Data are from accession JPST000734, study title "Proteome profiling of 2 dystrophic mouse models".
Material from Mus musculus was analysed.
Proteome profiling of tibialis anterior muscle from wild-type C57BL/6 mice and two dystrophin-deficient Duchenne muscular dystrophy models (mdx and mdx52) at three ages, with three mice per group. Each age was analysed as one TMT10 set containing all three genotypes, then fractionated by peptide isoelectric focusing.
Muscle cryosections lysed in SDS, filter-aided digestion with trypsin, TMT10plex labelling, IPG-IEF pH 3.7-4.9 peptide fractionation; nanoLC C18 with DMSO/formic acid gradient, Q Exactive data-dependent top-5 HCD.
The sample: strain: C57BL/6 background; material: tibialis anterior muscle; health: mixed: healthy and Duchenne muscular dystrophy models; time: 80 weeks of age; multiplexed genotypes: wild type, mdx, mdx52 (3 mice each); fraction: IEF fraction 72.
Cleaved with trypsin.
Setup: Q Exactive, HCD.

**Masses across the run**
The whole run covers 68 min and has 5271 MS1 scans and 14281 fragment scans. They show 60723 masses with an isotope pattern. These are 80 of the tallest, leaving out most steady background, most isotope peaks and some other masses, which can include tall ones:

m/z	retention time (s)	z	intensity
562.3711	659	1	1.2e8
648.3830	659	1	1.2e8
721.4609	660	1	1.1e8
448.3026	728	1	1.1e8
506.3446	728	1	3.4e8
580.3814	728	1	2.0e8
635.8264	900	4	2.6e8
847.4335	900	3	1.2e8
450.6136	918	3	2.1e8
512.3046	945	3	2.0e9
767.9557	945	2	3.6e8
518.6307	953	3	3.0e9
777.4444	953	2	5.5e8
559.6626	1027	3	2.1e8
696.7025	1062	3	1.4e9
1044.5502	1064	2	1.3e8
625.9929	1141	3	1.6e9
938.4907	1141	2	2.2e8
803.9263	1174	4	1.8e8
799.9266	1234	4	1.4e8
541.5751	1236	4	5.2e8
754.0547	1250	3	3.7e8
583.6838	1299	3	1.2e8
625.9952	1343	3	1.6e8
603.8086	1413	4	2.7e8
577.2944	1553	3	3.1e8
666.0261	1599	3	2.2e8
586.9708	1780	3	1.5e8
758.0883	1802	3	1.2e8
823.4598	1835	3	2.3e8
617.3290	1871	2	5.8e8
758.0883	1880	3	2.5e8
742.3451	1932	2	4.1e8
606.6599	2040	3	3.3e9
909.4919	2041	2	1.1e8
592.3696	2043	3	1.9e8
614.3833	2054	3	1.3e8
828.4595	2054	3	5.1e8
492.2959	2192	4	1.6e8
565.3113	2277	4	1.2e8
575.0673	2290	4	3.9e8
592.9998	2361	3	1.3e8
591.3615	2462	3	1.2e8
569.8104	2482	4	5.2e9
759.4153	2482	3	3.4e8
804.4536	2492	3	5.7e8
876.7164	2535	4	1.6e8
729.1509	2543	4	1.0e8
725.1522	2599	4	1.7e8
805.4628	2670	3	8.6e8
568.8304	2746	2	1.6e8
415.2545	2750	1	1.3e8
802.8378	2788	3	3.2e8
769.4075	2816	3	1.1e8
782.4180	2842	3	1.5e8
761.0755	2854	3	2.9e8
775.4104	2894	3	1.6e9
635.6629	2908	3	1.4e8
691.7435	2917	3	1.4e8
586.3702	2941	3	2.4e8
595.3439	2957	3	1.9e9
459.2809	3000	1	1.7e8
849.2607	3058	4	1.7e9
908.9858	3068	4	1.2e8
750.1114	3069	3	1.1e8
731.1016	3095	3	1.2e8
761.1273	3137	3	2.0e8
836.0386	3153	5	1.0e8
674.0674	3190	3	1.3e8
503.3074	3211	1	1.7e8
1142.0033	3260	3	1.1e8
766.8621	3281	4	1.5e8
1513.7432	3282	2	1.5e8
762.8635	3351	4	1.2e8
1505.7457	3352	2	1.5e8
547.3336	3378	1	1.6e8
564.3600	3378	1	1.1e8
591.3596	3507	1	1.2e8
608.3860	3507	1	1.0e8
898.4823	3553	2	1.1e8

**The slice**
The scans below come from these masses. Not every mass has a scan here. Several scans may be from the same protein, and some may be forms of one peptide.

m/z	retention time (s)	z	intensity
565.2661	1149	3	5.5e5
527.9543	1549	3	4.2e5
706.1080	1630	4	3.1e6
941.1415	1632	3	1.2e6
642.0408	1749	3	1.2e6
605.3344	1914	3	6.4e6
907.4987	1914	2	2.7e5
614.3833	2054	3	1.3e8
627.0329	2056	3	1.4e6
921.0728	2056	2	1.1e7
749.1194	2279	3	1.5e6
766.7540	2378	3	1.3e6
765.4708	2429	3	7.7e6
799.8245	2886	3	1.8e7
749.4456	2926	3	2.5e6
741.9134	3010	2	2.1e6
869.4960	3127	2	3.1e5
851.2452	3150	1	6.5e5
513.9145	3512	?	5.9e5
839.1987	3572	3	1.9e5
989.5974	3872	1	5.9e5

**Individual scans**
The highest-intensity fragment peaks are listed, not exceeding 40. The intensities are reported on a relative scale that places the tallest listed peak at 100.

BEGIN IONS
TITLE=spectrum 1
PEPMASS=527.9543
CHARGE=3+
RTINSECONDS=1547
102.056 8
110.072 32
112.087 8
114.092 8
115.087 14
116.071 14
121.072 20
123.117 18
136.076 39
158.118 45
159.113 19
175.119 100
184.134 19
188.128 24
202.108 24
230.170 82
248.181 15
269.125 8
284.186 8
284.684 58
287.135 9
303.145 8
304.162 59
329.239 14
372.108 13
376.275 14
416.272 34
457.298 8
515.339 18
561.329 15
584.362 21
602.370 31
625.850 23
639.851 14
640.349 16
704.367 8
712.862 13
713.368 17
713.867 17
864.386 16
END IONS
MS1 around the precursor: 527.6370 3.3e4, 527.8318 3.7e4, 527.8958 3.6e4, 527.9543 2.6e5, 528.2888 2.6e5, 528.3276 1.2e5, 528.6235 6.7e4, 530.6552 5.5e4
Fragment annotation: y1 +R 175.119, y2 +E 304.162, b1 +[TMT6plex]-V 329.239, b2 +S 416.272, b3 +V 515.339, b4 +S 602.370, b9++ 639.851, b10++ +E 704.367, y2-NH3 287.135, y6-NH3 864.386, b4-H2O 584.362, immonium E 102.056, immonium R-NH3 112.087, immonium Y 136.076, intact tag 230.170, b9++ 13C 640.349
Sequence: [TMT6plex]-VSVSVYREEER
Confidence in the match: secure, 99%

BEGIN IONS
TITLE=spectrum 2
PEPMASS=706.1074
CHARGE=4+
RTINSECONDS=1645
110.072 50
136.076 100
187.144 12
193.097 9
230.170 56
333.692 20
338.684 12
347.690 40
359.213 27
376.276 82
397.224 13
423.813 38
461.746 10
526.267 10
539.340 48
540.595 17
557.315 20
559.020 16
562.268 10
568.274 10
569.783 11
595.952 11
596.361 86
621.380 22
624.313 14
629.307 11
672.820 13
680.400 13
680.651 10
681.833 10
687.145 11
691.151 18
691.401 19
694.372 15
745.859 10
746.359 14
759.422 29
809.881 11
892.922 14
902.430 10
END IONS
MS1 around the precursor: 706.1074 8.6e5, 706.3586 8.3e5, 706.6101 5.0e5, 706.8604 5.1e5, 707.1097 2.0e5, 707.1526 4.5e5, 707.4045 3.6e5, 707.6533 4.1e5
Fragment annotation: y1 +K[TMT6plex] 376.276, y2 +Y 539.340, y3 +G 596.361, y4 +Y 759.422, b1 +[TMT6plex]-E 359.213, b3 +PT 557.315, b4 +H 694.372, b4++ 347.690, b5++ +V 397.224, b6++ +E 461.746, b7++ +E 526.267, b8++ +S 569.783, b10++ +HS 681.833, b11++ +Q 745.859, b12++ +Q 809.881, b4-H2O++ 338.684, b9-H2O++ 629.307, b10-H2O++ 672.820, b14-NH3++ 902.430, immonium H 110.072, immonium Y 136.076, intact tag 230.170, b11++ 13C 746.359
Sequence: [TMT6plex]-EPTHVEESHSQQTTLEYGYK[TMT6plex]
Confidence in the match: secure, 99%

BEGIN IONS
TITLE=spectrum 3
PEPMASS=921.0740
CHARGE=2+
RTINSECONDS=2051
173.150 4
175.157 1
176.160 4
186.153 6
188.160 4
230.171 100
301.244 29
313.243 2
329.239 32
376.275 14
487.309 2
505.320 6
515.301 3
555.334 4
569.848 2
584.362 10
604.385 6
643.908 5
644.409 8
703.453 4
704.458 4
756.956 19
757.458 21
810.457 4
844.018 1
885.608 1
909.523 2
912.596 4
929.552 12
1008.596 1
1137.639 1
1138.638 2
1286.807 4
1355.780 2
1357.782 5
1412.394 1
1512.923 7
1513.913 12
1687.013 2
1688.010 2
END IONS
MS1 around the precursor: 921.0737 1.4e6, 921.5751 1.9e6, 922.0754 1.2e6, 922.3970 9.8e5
Fragment annotation: y1 +K[TMT6plex] 376.275, y2 +E 505.320, y3 +V 604.385, y4 +V 703.453, y6 +PE 929.552, y7 +K[TMT6plex] 1286.807, y7++ 643.908, y9++ +PE 756.956, b1 +[TMT6plex]-V 329.239, b3 +PE 555.334, b4 +K[TMT6plex] 912.596, b6++ +PE 569.848, y2-H2O 487.309, a1 301.244, int(PEK[TMT6plex]) 584.362, int(PEK[TMT6plex]PE) 810.457, int(PEK[TMT6plex]PEV) 909.523, intact tag 230.171, y9++ 13C 757.458
Sequence: [TMT6plex]-VPEK[TMT6plex]PEVVEK[TMT6plex]
Confidence in the match: secure, 99%

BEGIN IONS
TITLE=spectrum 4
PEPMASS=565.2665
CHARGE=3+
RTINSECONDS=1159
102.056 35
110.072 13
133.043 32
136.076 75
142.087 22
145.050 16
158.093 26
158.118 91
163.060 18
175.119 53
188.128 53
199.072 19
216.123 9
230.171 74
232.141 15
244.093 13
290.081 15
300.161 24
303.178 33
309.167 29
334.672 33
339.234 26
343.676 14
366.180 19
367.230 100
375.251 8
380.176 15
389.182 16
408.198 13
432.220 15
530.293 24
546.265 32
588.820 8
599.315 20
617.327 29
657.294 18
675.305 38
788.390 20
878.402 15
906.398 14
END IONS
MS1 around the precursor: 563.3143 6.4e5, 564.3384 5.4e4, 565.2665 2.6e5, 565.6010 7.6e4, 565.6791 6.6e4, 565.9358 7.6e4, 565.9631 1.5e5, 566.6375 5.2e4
Fragment annotation: y1 +R 175.119, y2 +G 232.141, y3 +A 303.178, y4 +E 432.220, y5 +N 546.265, y6 +E 675.305, y7 +I 788.390, b1 +[TMT6plex]-H 367.230, b2 +Y 530.293, b3 +S 617.327, b3++ 309.167, b4++ +C[Carbamidomethyl] 389.182, b5 +E 906.398, y1-NH3 158.093, y6-H2O 657.294, b3-H2O 599.315, b3-H2O++ 300.161, b4-H2O++ 380.176, a1 339.234, a5 878.402, int(EN) 244.093, int(C[Carbamidomethyl]E) 290.081, immonium E 102.056, immonium H 110.072, immonium C(cam) 133.043, immonium Y 136.076, intact tag 230.171
Sequence: [TMT6plex]-HYSC[Carbamidomethyl]EIENEAGR
Confidence in the match: secure, 99%

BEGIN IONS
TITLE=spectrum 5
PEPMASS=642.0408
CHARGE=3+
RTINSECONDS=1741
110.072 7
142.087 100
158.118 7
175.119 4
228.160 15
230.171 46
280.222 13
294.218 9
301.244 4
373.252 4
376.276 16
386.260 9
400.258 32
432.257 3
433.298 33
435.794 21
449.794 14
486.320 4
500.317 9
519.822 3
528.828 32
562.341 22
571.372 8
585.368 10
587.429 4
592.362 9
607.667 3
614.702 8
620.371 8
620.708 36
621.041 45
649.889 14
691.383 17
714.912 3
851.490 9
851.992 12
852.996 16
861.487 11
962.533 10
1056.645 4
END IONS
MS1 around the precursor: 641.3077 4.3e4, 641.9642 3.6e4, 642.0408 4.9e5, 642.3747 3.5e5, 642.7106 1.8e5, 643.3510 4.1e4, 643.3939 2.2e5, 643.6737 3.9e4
Fragment annotation: y1 +K[TMT6plex] 376.276, y2 +G 433.298, y3 +E 562.341, y4 +E 691.383, y6 +GL 861.487, y7 +T 962.533, b1 +[TMT6plex]-K[TMT6plex] 587.429, b1++ 294.218, b3++ +M[Oxidation]E 432.257, b6-CH4SO 1056.645, p-CH4SO+++ 620.708, intact tag 230.171, p-CH4SO+++ 13C 621.041
Sequence: [TMT6plex]-K[TMT6plex]M[Oxidation]EVTGLEEGK[TMT6plex]
Confidence in the match: secure, 99%

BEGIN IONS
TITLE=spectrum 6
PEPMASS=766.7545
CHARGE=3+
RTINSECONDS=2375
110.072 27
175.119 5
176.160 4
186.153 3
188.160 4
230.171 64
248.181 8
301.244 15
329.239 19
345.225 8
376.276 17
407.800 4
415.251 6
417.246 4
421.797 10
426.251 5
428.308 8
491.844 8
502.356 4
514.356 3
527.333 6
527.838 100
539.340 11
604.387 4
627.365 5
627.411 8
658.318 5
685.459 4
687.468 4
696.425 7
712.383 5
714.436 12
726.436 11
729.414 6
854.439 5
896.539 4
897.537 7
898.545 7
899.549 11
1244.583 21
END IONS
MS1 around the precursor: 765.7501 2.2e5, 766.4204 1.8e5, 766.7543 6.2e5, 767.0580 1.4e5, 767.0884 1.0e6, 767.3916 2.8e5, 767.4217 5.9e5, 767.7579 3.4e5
Fragment annotation: y1 +K[TMT6plex] 376.276, y2 +Y 539.340, y3 +W[Trp->Kynurenin] 729.414, y7 1244.583, b1 +[TMT6plex]-V 329.239, b2 +V 428.308, b4++ +GK[TMT6plex] 421.797, b6++ +PD 527.838, y3-NH3 712.383, a1 301.244, int(VGK[TMT6plex]) 514.356, int(GK[TMT6plex]PD) 627.365, intact tag 230.171
Sequence: [TMT6plex]-VVGK[TMT6plex]PDPEC[Carbamidomethyl]EW[Trp->Kynurenin]YK[TMT6plex]
Confidence in the match: probable, 90%

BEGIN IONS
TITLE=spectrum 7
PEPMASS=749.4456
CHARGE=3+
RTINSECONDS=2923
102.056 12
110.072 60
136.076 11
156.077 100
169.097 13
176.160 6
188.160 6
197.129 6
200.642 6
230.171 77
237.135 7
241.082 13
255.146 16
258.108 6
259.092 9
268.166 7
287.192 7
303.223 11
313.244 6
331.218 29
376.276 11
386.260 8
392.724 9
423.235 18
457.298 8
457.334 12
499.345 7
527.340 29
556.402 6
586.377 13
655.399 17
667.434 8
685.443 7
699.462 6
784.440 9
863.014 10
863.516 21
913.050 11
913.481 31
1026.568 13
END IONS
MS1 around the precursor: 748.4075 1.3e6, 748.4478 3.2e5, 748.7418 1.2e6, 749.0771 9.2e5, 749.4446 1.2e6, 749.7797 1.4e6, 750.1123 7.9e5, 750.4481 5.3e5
Fragment annotation: y1 +H 156.077, y2 +V 255.146, y4 +PA 423.235, b1 +[TMT6plex]-T 331.218, b3 +PV 527.340, b4 +Q 655.399, b5 +E 784.440, b6 +E 913.481, b7 +I 1026.568, b11++ 863.014, y2-H2O 237.135, a1 303.223, a3 499.345, int(PA) 169.097, int(PV) 197.129, int(EE-H2O) 241.082, int(QE) 258.108, int(EE) 259.092, int(VPA) 268.166, int(VK[TMT6plex]) 457.334, int(VK[TMT6plex]V) 556.402, int(EVK[TMT6plex]) 586.377, int(EVK[TMT6plex]V) 685.443, int(IEVK[TMT6plex]) 699.462, immonium E 102.056, immonium H 110.072, intact tag 230.171, b11++ 13C 863.516
Sequence: [TMT6plex]-TPVQEEIIEVK[TMT6plex]VPAVH
Confidence in the match: secure, 99%

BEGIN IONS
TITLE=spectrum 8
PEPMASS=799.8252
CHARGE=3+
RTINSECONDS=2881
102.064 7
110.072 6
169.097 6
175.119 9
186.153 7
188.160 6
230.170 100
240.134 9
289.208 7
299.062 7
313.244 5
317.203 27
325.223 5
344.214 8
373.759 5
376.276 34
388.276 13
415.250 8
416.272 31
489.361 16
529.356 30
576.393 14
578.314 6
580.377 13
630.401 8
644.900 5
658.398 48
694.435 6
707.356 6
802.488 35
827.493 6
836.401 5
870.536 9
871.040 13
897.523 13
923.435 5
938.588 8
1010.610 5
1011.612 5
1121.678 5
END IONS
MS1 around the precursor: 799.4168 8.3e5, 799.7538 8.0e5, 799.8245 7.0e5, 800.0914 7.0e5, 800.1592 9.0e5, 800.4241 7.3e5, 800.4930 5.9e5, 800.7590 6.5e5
Fragment annotation: y1 +K[TMT6plex] 376.276, y2 +I 489.361, y3 +S 576.393, y5 +PE 802.488, y6++ +K[TMT6plex] 580.377, y7++ +E 644.900, y8++ +V 694.435, y12++ 870.536, b1 +[TMT6plex]-S 317.203, b2 +V 416.272, b3 +L 529.356, b4 +E 658.398, b7 +PAA 897.523, b8 +I 1010.610, y4-H2O++ 344.214, a1 289.208, a2 388.276, a4 630.401, int(PA) 169.097, int(PAA) 240.134, intact tag 230.170, y12++ 13C 871.040, b8 13C 1011.612
Sequence: [TMT6plex]-SVLEPAAIVEK[TMT6plex]PESIK[TMT6plex]
Confidence in the match: secure, 99%

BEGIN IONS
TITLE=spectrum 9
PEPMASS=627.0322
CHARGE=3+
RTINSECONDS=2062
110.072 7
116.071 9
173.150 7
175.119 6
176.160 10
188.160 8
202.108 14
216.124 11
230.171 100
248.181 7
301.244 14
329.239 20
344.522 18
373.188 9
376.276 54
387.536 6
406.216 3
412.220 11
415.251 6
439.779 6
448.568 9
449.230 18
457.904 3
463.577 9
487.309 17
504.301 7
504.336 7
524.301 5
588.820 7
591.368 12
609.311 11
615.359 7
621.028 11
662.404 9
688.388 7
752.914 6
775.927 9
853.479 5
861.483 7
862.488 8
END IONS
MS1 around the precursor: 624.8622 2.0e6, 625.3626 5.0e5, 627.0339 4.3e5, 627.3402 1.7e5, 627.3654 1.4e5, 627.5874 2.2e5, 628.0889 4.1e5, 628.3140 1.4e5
Fragment annotation: y1 +K[TMT6plex] 376.276, y9++ 775.927, b1 +[TMT6plex]-V 329.239, b6++ 588.820, y2-H2O 487.309, a1 301.244, p-H2O+++ 621.028, intact tag 230.171
Sequence: [TMT6plex]-VPEK[TMT6plex]PEVVEK[TMT6plex] with a calcium ion in place of two protons (+37.947 Da) (unlocalised)
Confidence in the match: outside chance, 30%
Runners-up: none of these - favoured, 70%

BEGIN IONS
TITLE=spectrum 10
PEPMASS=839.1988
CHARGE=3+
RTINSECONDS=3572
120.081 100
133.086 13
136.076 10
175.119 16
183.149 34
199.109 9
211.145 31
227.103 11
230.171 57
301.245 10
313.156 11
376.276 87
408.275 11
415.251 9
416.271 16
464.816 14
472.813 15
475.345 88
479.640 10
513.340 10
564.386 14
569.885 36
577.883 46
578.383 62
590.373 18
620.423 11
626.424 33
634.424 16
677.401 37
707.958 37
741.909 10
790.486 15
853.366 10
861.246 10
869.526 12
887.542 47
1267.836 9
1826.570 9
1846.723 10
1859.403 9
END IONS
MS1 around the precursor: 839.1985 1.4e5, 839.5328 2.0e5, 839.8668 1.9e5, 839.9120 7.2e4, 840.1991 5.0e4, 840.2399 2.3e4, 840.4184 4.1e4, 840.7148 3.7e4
Fragment annotation: y1 +K[TMT6plex] 376.276, y2 +V 475.345, y3 +D 590.373, y4 +S 677.401, y5 +L 790.486, y6 +P 887.542, b3++ +[TMT6plex]-VK[TMT6plex]E 408.275, b4++ +L 464.816, b6++ +P[Oxidation]L 577.883, b7 +I 1267.836, b7++ 634.424, b8++ +F 707.958, y6-H2O 869.526, a1 301.245, int(PL-CO) 183.149, int(TP) 199.109, int(PL) 211.145, immonium F 120.081, intact tag 230.171, b6++ 13C 578.383
Sequence: [TMT6plex]-VK[TMT6plex]ELP[Oxidation]LIFITPLSDVK[TMT6plex]
Confidence in the match: uncertain, 45%
Runners-up: none of these - uncertain, 55%

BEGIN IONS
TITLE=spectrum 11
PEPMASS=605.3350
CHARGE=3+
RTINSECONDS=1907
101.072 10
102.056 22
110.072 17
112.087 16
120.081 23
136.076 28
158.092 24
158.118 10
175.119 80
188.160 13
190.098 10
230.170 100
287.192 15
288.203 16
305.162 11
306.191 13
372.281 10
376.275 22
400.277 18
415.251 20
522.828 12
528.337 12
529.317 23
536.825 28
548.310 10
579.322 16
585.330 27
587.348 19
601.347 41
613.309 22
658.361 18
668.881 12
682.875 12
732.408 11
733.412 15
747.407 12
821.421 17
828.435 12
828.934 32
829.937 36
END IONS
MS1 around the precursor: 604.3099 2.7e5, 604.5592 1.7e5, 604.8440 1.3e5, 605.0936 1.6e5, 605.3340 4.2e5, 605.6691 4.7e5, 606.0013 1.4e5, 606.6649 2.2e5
Fragment annotation: y1 +R 175.119, y4 +YQF 613.309, b1 +[TMT6plex]-G 287.192, b2 +L 400.277, b3 +E 529.317, b4 +E 658.361, b6++ +GK[TMT6plex] 536.825, b7++ +E 601.347, b8++ +Y 682.875, y1-NH3 158.092, y2-NH3 305.162, a2 372.281, immonium Q 101.072, immonium E 102.056, immonium R-NH3 112.087, immonium F 120.081, immonium Y 136.076, intact tag 230.170
Sequence: [TMT6plex]-GLEEGK[TMT6plex]EYQFR
Confidence in the match: secure, 99%

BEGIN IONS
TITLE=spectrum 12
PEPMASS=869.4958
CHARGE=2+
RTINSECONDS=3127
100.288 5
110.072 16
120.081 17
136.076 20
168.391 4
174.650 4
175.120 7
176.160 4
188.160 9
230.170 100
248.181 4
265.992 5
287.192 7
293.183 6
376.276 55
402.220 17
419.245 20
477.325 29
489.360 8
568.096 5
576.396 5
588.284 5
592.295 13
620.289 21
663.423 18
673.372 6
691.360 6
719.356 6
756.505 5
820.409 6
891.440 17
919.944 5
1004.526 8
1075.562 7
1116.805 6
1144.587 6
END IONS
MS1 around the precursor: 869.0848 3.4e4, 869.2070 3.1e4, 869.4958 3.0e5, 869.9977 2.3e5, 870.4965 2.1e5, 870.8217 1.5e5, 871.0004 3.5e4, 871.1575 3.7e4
Fragment annotation: y1 +K[TMT6plex] 376.276, y2 +T 477.325, y3 +V 576.396, y4 +S 663.423, b1 +[TMT6plex]-G 287.192, b2 +D 402.220, b3 +W[Dioxidation] 620.289, b4 +V 719.356, b5 +T 820.409, b6 +A 891.440, b7 +L 1004.526, b8 +A 1075.562, b9-H2O 1144.587, a3 592.295, a4 691.360, intact tag 230.170
Sequence: [TMT6plex]-GDW[Dioxidation]VTALASVTK[TMT6plex]
Confidence in the match: probable, 90%

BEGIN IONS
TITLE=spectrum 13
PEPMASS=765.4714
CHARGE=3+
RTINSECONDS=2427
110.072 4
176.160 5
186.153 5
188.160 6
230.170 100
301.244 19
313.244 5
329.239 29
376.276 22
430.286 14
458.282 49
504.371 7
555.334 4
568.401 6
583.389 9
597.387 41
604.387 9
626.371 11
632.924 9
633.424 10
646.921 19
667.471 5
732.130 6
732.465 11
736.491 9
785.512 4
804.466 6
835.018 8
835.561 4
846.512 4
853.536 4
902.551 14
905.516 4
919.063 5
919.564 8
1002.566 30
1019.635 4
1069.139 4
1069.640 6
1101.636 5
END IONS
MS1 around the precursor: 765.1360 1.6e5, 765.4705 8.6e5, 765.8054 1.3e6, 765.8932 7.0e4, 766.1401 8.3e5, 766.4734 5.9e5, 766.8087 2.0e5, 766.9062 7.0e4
Fragment annotation: y1 +K[TMT6plex] 376.276, y2 +K[Succinyl] 604.387, y4 +AE 804.466, y5 +T 905.516, y6 +P 1002.566, y7 +V 1101.636, y10++ +PLK[TMT6plex] 835.018, y12++ +PA 919.063, b1 +[TMT6plex]-V 329.239, b2 +E 458.282, b3 +P 555.334, b4 +A 626.371, b7++ +PLK[TMT6plex] 597.387, b8++ +V 646.921, a1 301.244, a2 430.286, int(PLK[TMT6plex]) 568.401, int(PLK[TMT6plex]V) 667.471, int(PAPLK[TMT6plex]) 736.491, int(PAPLK[TMT6plex]V) 835.561, intact tag 230.170, y12++ 13C 919.564
Sequence: [TMT6plex]-VEPAPLK[TMT6plex]VPTAEK[Succinyl]K[TMT6plex]
Confidence in the match: favoured, 80%
Runners-up: none of these - outside chance, 20%

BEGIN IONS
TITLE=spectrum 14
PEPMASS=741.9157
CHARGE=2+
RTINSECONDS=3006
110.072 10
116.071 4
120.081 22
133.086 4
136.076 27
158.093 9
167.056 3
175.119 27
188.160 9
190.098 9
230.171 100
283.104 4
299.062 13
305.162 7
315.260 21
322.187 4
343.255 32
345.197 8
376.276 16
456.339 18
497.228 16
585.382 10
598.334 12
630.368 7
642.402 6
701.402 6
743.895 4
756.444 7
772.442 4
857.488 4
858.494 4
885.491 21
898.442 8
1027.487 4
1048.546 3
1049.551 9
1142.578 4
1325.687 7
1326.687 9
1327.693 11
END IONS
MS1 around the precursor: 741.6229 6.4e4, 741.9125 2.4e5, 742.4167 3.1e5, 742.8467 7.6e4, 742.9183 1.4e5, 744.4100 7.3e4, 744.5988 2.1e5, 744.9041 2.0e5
Fragment annotation: y1 +R 175.119, y2 +F 322.187, y4 +YI 598.334, y7 +GNE 898.442, y8 +E 1027.487, b1 +[TMT6plex]-L 343.255, b2 +I 456.339, b3 +E 585.382, b4 +G 642.402, b5 +N 756.444, b6 +E 885.491, b7 +Y 1048.546, y1-NH3 158.093, y2-NH3 305.162, a1 315.260, a6 857.488, immonium F 120.081, immonium Y 136.076, intact tag 230.171, a6 13C 858.494
Sequence: [TMT6plex]-LIEGNEYIFR
Confidence in the match: uncertain, 50%
Runners-up: [TMT6plex]-LLEGNEYIFR - uncertain, 50%
Leucine and isoleucine cannot be told apart here.

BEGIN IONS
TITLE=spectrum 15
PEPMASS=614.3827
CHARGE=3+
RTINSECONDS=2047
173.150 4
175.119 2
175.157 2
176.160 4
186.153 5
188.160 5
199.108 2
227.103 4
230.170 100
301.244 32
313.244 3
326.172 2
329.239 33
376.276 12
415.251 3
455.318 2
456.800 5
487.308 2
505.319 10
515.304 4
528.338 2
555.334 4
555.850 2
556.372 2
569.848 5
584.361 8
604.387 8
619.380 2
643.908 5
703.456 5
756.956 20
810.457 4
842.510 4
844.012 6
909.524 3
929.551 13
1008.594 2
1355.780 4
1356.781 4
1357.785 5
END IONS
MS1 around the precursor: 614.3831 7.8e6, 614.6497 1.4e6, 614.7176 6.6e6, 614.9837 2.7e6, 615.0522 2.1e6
The same neutral mass as scan 3, at another charge and at about the same time. Shared peaks include that scan's b6++, y1, y2, y3, y4, y6, y7++ and y9++.
Fragment annotation: y1 +K[TMT6plex] 376.276, y2 +E 505.319, y3 +V 604.387, y4 +V 703.456, y6 +PE 929.551, y7++ +K[TMT6plex] 643.908, y9++ +PE 756.956, b1 +[TMT6plex]-V 329.239, b3 +PE 555.334, b4++ +K[TMT6plex] 456.800, b6++ +PE 569.848, b7++ +V 619.380, y2-H2O 487.308, a1 301.244, int(PE-CO) 199.108, int(PE) 227.103, int(PEV) 326.172, int(K[TMT6plex]P) 455.318, int(PEK[TMT6plex]) 584.361, int(PEK[TMT6plex]PE) 810.457, int(PEK[TMT6plex]PEV) 909.524, intact tag 230.170
Sequence: [TMT6plex]-VPEK[TMT6plex]PEVVEK[TMT6plex]
Confidence in the match: secure, 99%

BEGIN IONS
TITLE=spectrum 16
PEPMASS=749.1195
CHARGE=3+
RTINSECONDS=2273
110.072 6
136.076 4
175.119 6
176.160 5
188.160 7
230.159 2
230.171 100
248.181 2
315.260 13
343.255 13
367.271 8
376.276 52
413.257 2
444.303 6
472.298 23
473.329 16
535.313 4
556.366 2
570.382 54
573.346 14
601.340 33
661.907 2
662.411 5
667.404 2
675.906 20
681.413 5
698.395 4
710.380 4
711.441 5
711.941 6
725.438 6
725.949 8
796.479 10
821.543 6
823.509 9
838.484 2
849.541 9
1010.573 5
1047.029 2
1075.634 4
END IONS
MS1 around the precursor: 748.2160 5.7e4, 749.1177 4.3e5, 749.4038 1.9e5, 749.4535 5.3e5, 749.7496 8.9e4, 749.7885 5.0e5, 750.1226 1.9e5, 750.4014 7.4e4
Fragment annotation: y1 +K[TMT6plex] 376.276, y2 +P 473.329, y3 +P 570.382, y5 +PE 796.479, y9++ 725.949, b1 +[TMT6plex]-I 343.255, b2 +E 472.298, b3 +E 601.340, b4 +P 698.395, b8++ 675.906, b9++ +V 725.438, b11++ +PE 838.484, y4-H2O 681.413, a1 315.260, a2 444.303, a3 573.346, int(PTK[TMT6plex]) 556.366, int(PPPTK[TMT6plex]V) 849.541, intact tag 230.171
Sequence: [TMT6plex]-IEEPPPTK[TMT6plex]VPEPPK[TMT6plex]
Confidence in the match: secure, 99%

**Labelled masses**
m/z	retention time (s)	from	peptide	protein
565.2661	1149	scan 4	[TMT6plex]-HYSC[Carbamidomethyl]EIENEAGR	Ttn
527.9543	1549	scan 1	[TMT6plex]-VSVSVYREEER	Ttn
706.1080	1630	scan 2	[TMT6plex]-EPTHVEESHSQQTTLEYGYK[TMT6plex]	Ttn
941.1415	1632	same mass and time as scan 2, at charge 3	[TMT6plex]-EPTHVEESHSQQTTLEYGYK[TMT6plex]	Ttn
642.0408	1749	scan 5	[TMT6plex]-K[TMT6plex]M[Oxidation]EVTGLEEGK[TMT6plex]	Ttn
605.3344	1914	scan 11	[TMT6plex]-GLEEGK[TMT6plex]EYQFR	Ttn
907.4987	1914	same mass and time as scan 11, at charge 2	[TMT6plex]-GLEEGK[TMT6plex]EYQFR	Ttn
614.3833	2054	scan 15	[TMT6plex]-VPEK[TMT6plex]PEVVEK[TMT6plex]	Ttn
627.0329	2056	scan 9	[TMT6plex]-VPEK[TMT6plex]PEVVEK[TMT6plex] with a calcium ion in place of two protons (+37.947 Da) (unlocalised) (only a guess)	Ttn, if the peptide is right
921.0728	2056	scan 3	[TMT6plex]-VPEK[TMT6plex]PEVVEK[TMT6plex]	Ttn
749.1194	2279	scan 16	[TMT6plex]-IEEPPPTK[TMT6plex]VPEPPK[TMT6plex]	Ttn
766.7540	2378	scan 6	[TMT6plex]-VVGK[TMT6plex]PDPEC[Carbamidomethyl]EW[Trp->Kynurenin]YK[TMT6plex]	Ttn
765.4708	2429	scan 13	[TMT6plex]-VEPAPLK[TMT6plex]VPTAEK[Succinyl]K[TMT6plex] (uncertain)	Ttn, if the peptide is right
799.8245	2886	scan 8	[TMT6plex]-SVLEPAAIVEK[TMT6plex]PESIK[TMT6plex]	Ttn
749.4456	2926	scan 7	[TMT6plex]-TPVQEEIIEVK[TMT6plex]VPAVH	Ttn
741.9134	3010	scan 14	[TMT6plex]-LIEGNEYIFR (I or L uncertain)	Ttn
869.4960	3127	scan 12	[TMT6plex]-GDW[Dioxidation]VTALASVTK[TMT6plex]	Ttn
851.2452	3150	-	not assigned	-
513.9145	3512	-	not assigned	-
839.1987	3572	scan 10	[TMT6plex]-VK[TMT6plex]ELP[Oxidation]LIFITPLSDVK[TMT6plex] (only a guess)	Ttn, if the peptide is right
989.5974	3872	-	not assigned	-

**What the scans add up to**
- Scans 1, 2, 3, 4, 5, 6, 7, 8, 11, 12, 14, 15 and 16: 12 peptides of Titin (Ttn, A2ASS6). These scans cover residues 720-739, 2107-2119, 6943-6954, 8469-8484, 10107-10122, 10383-10393, 10447-10460, 12699-12708, 15434-15444, 16432-16442, 20149-20158 and 20826-20837 of its 35213 residues. Scans 9, 10 and 13 may belong here too.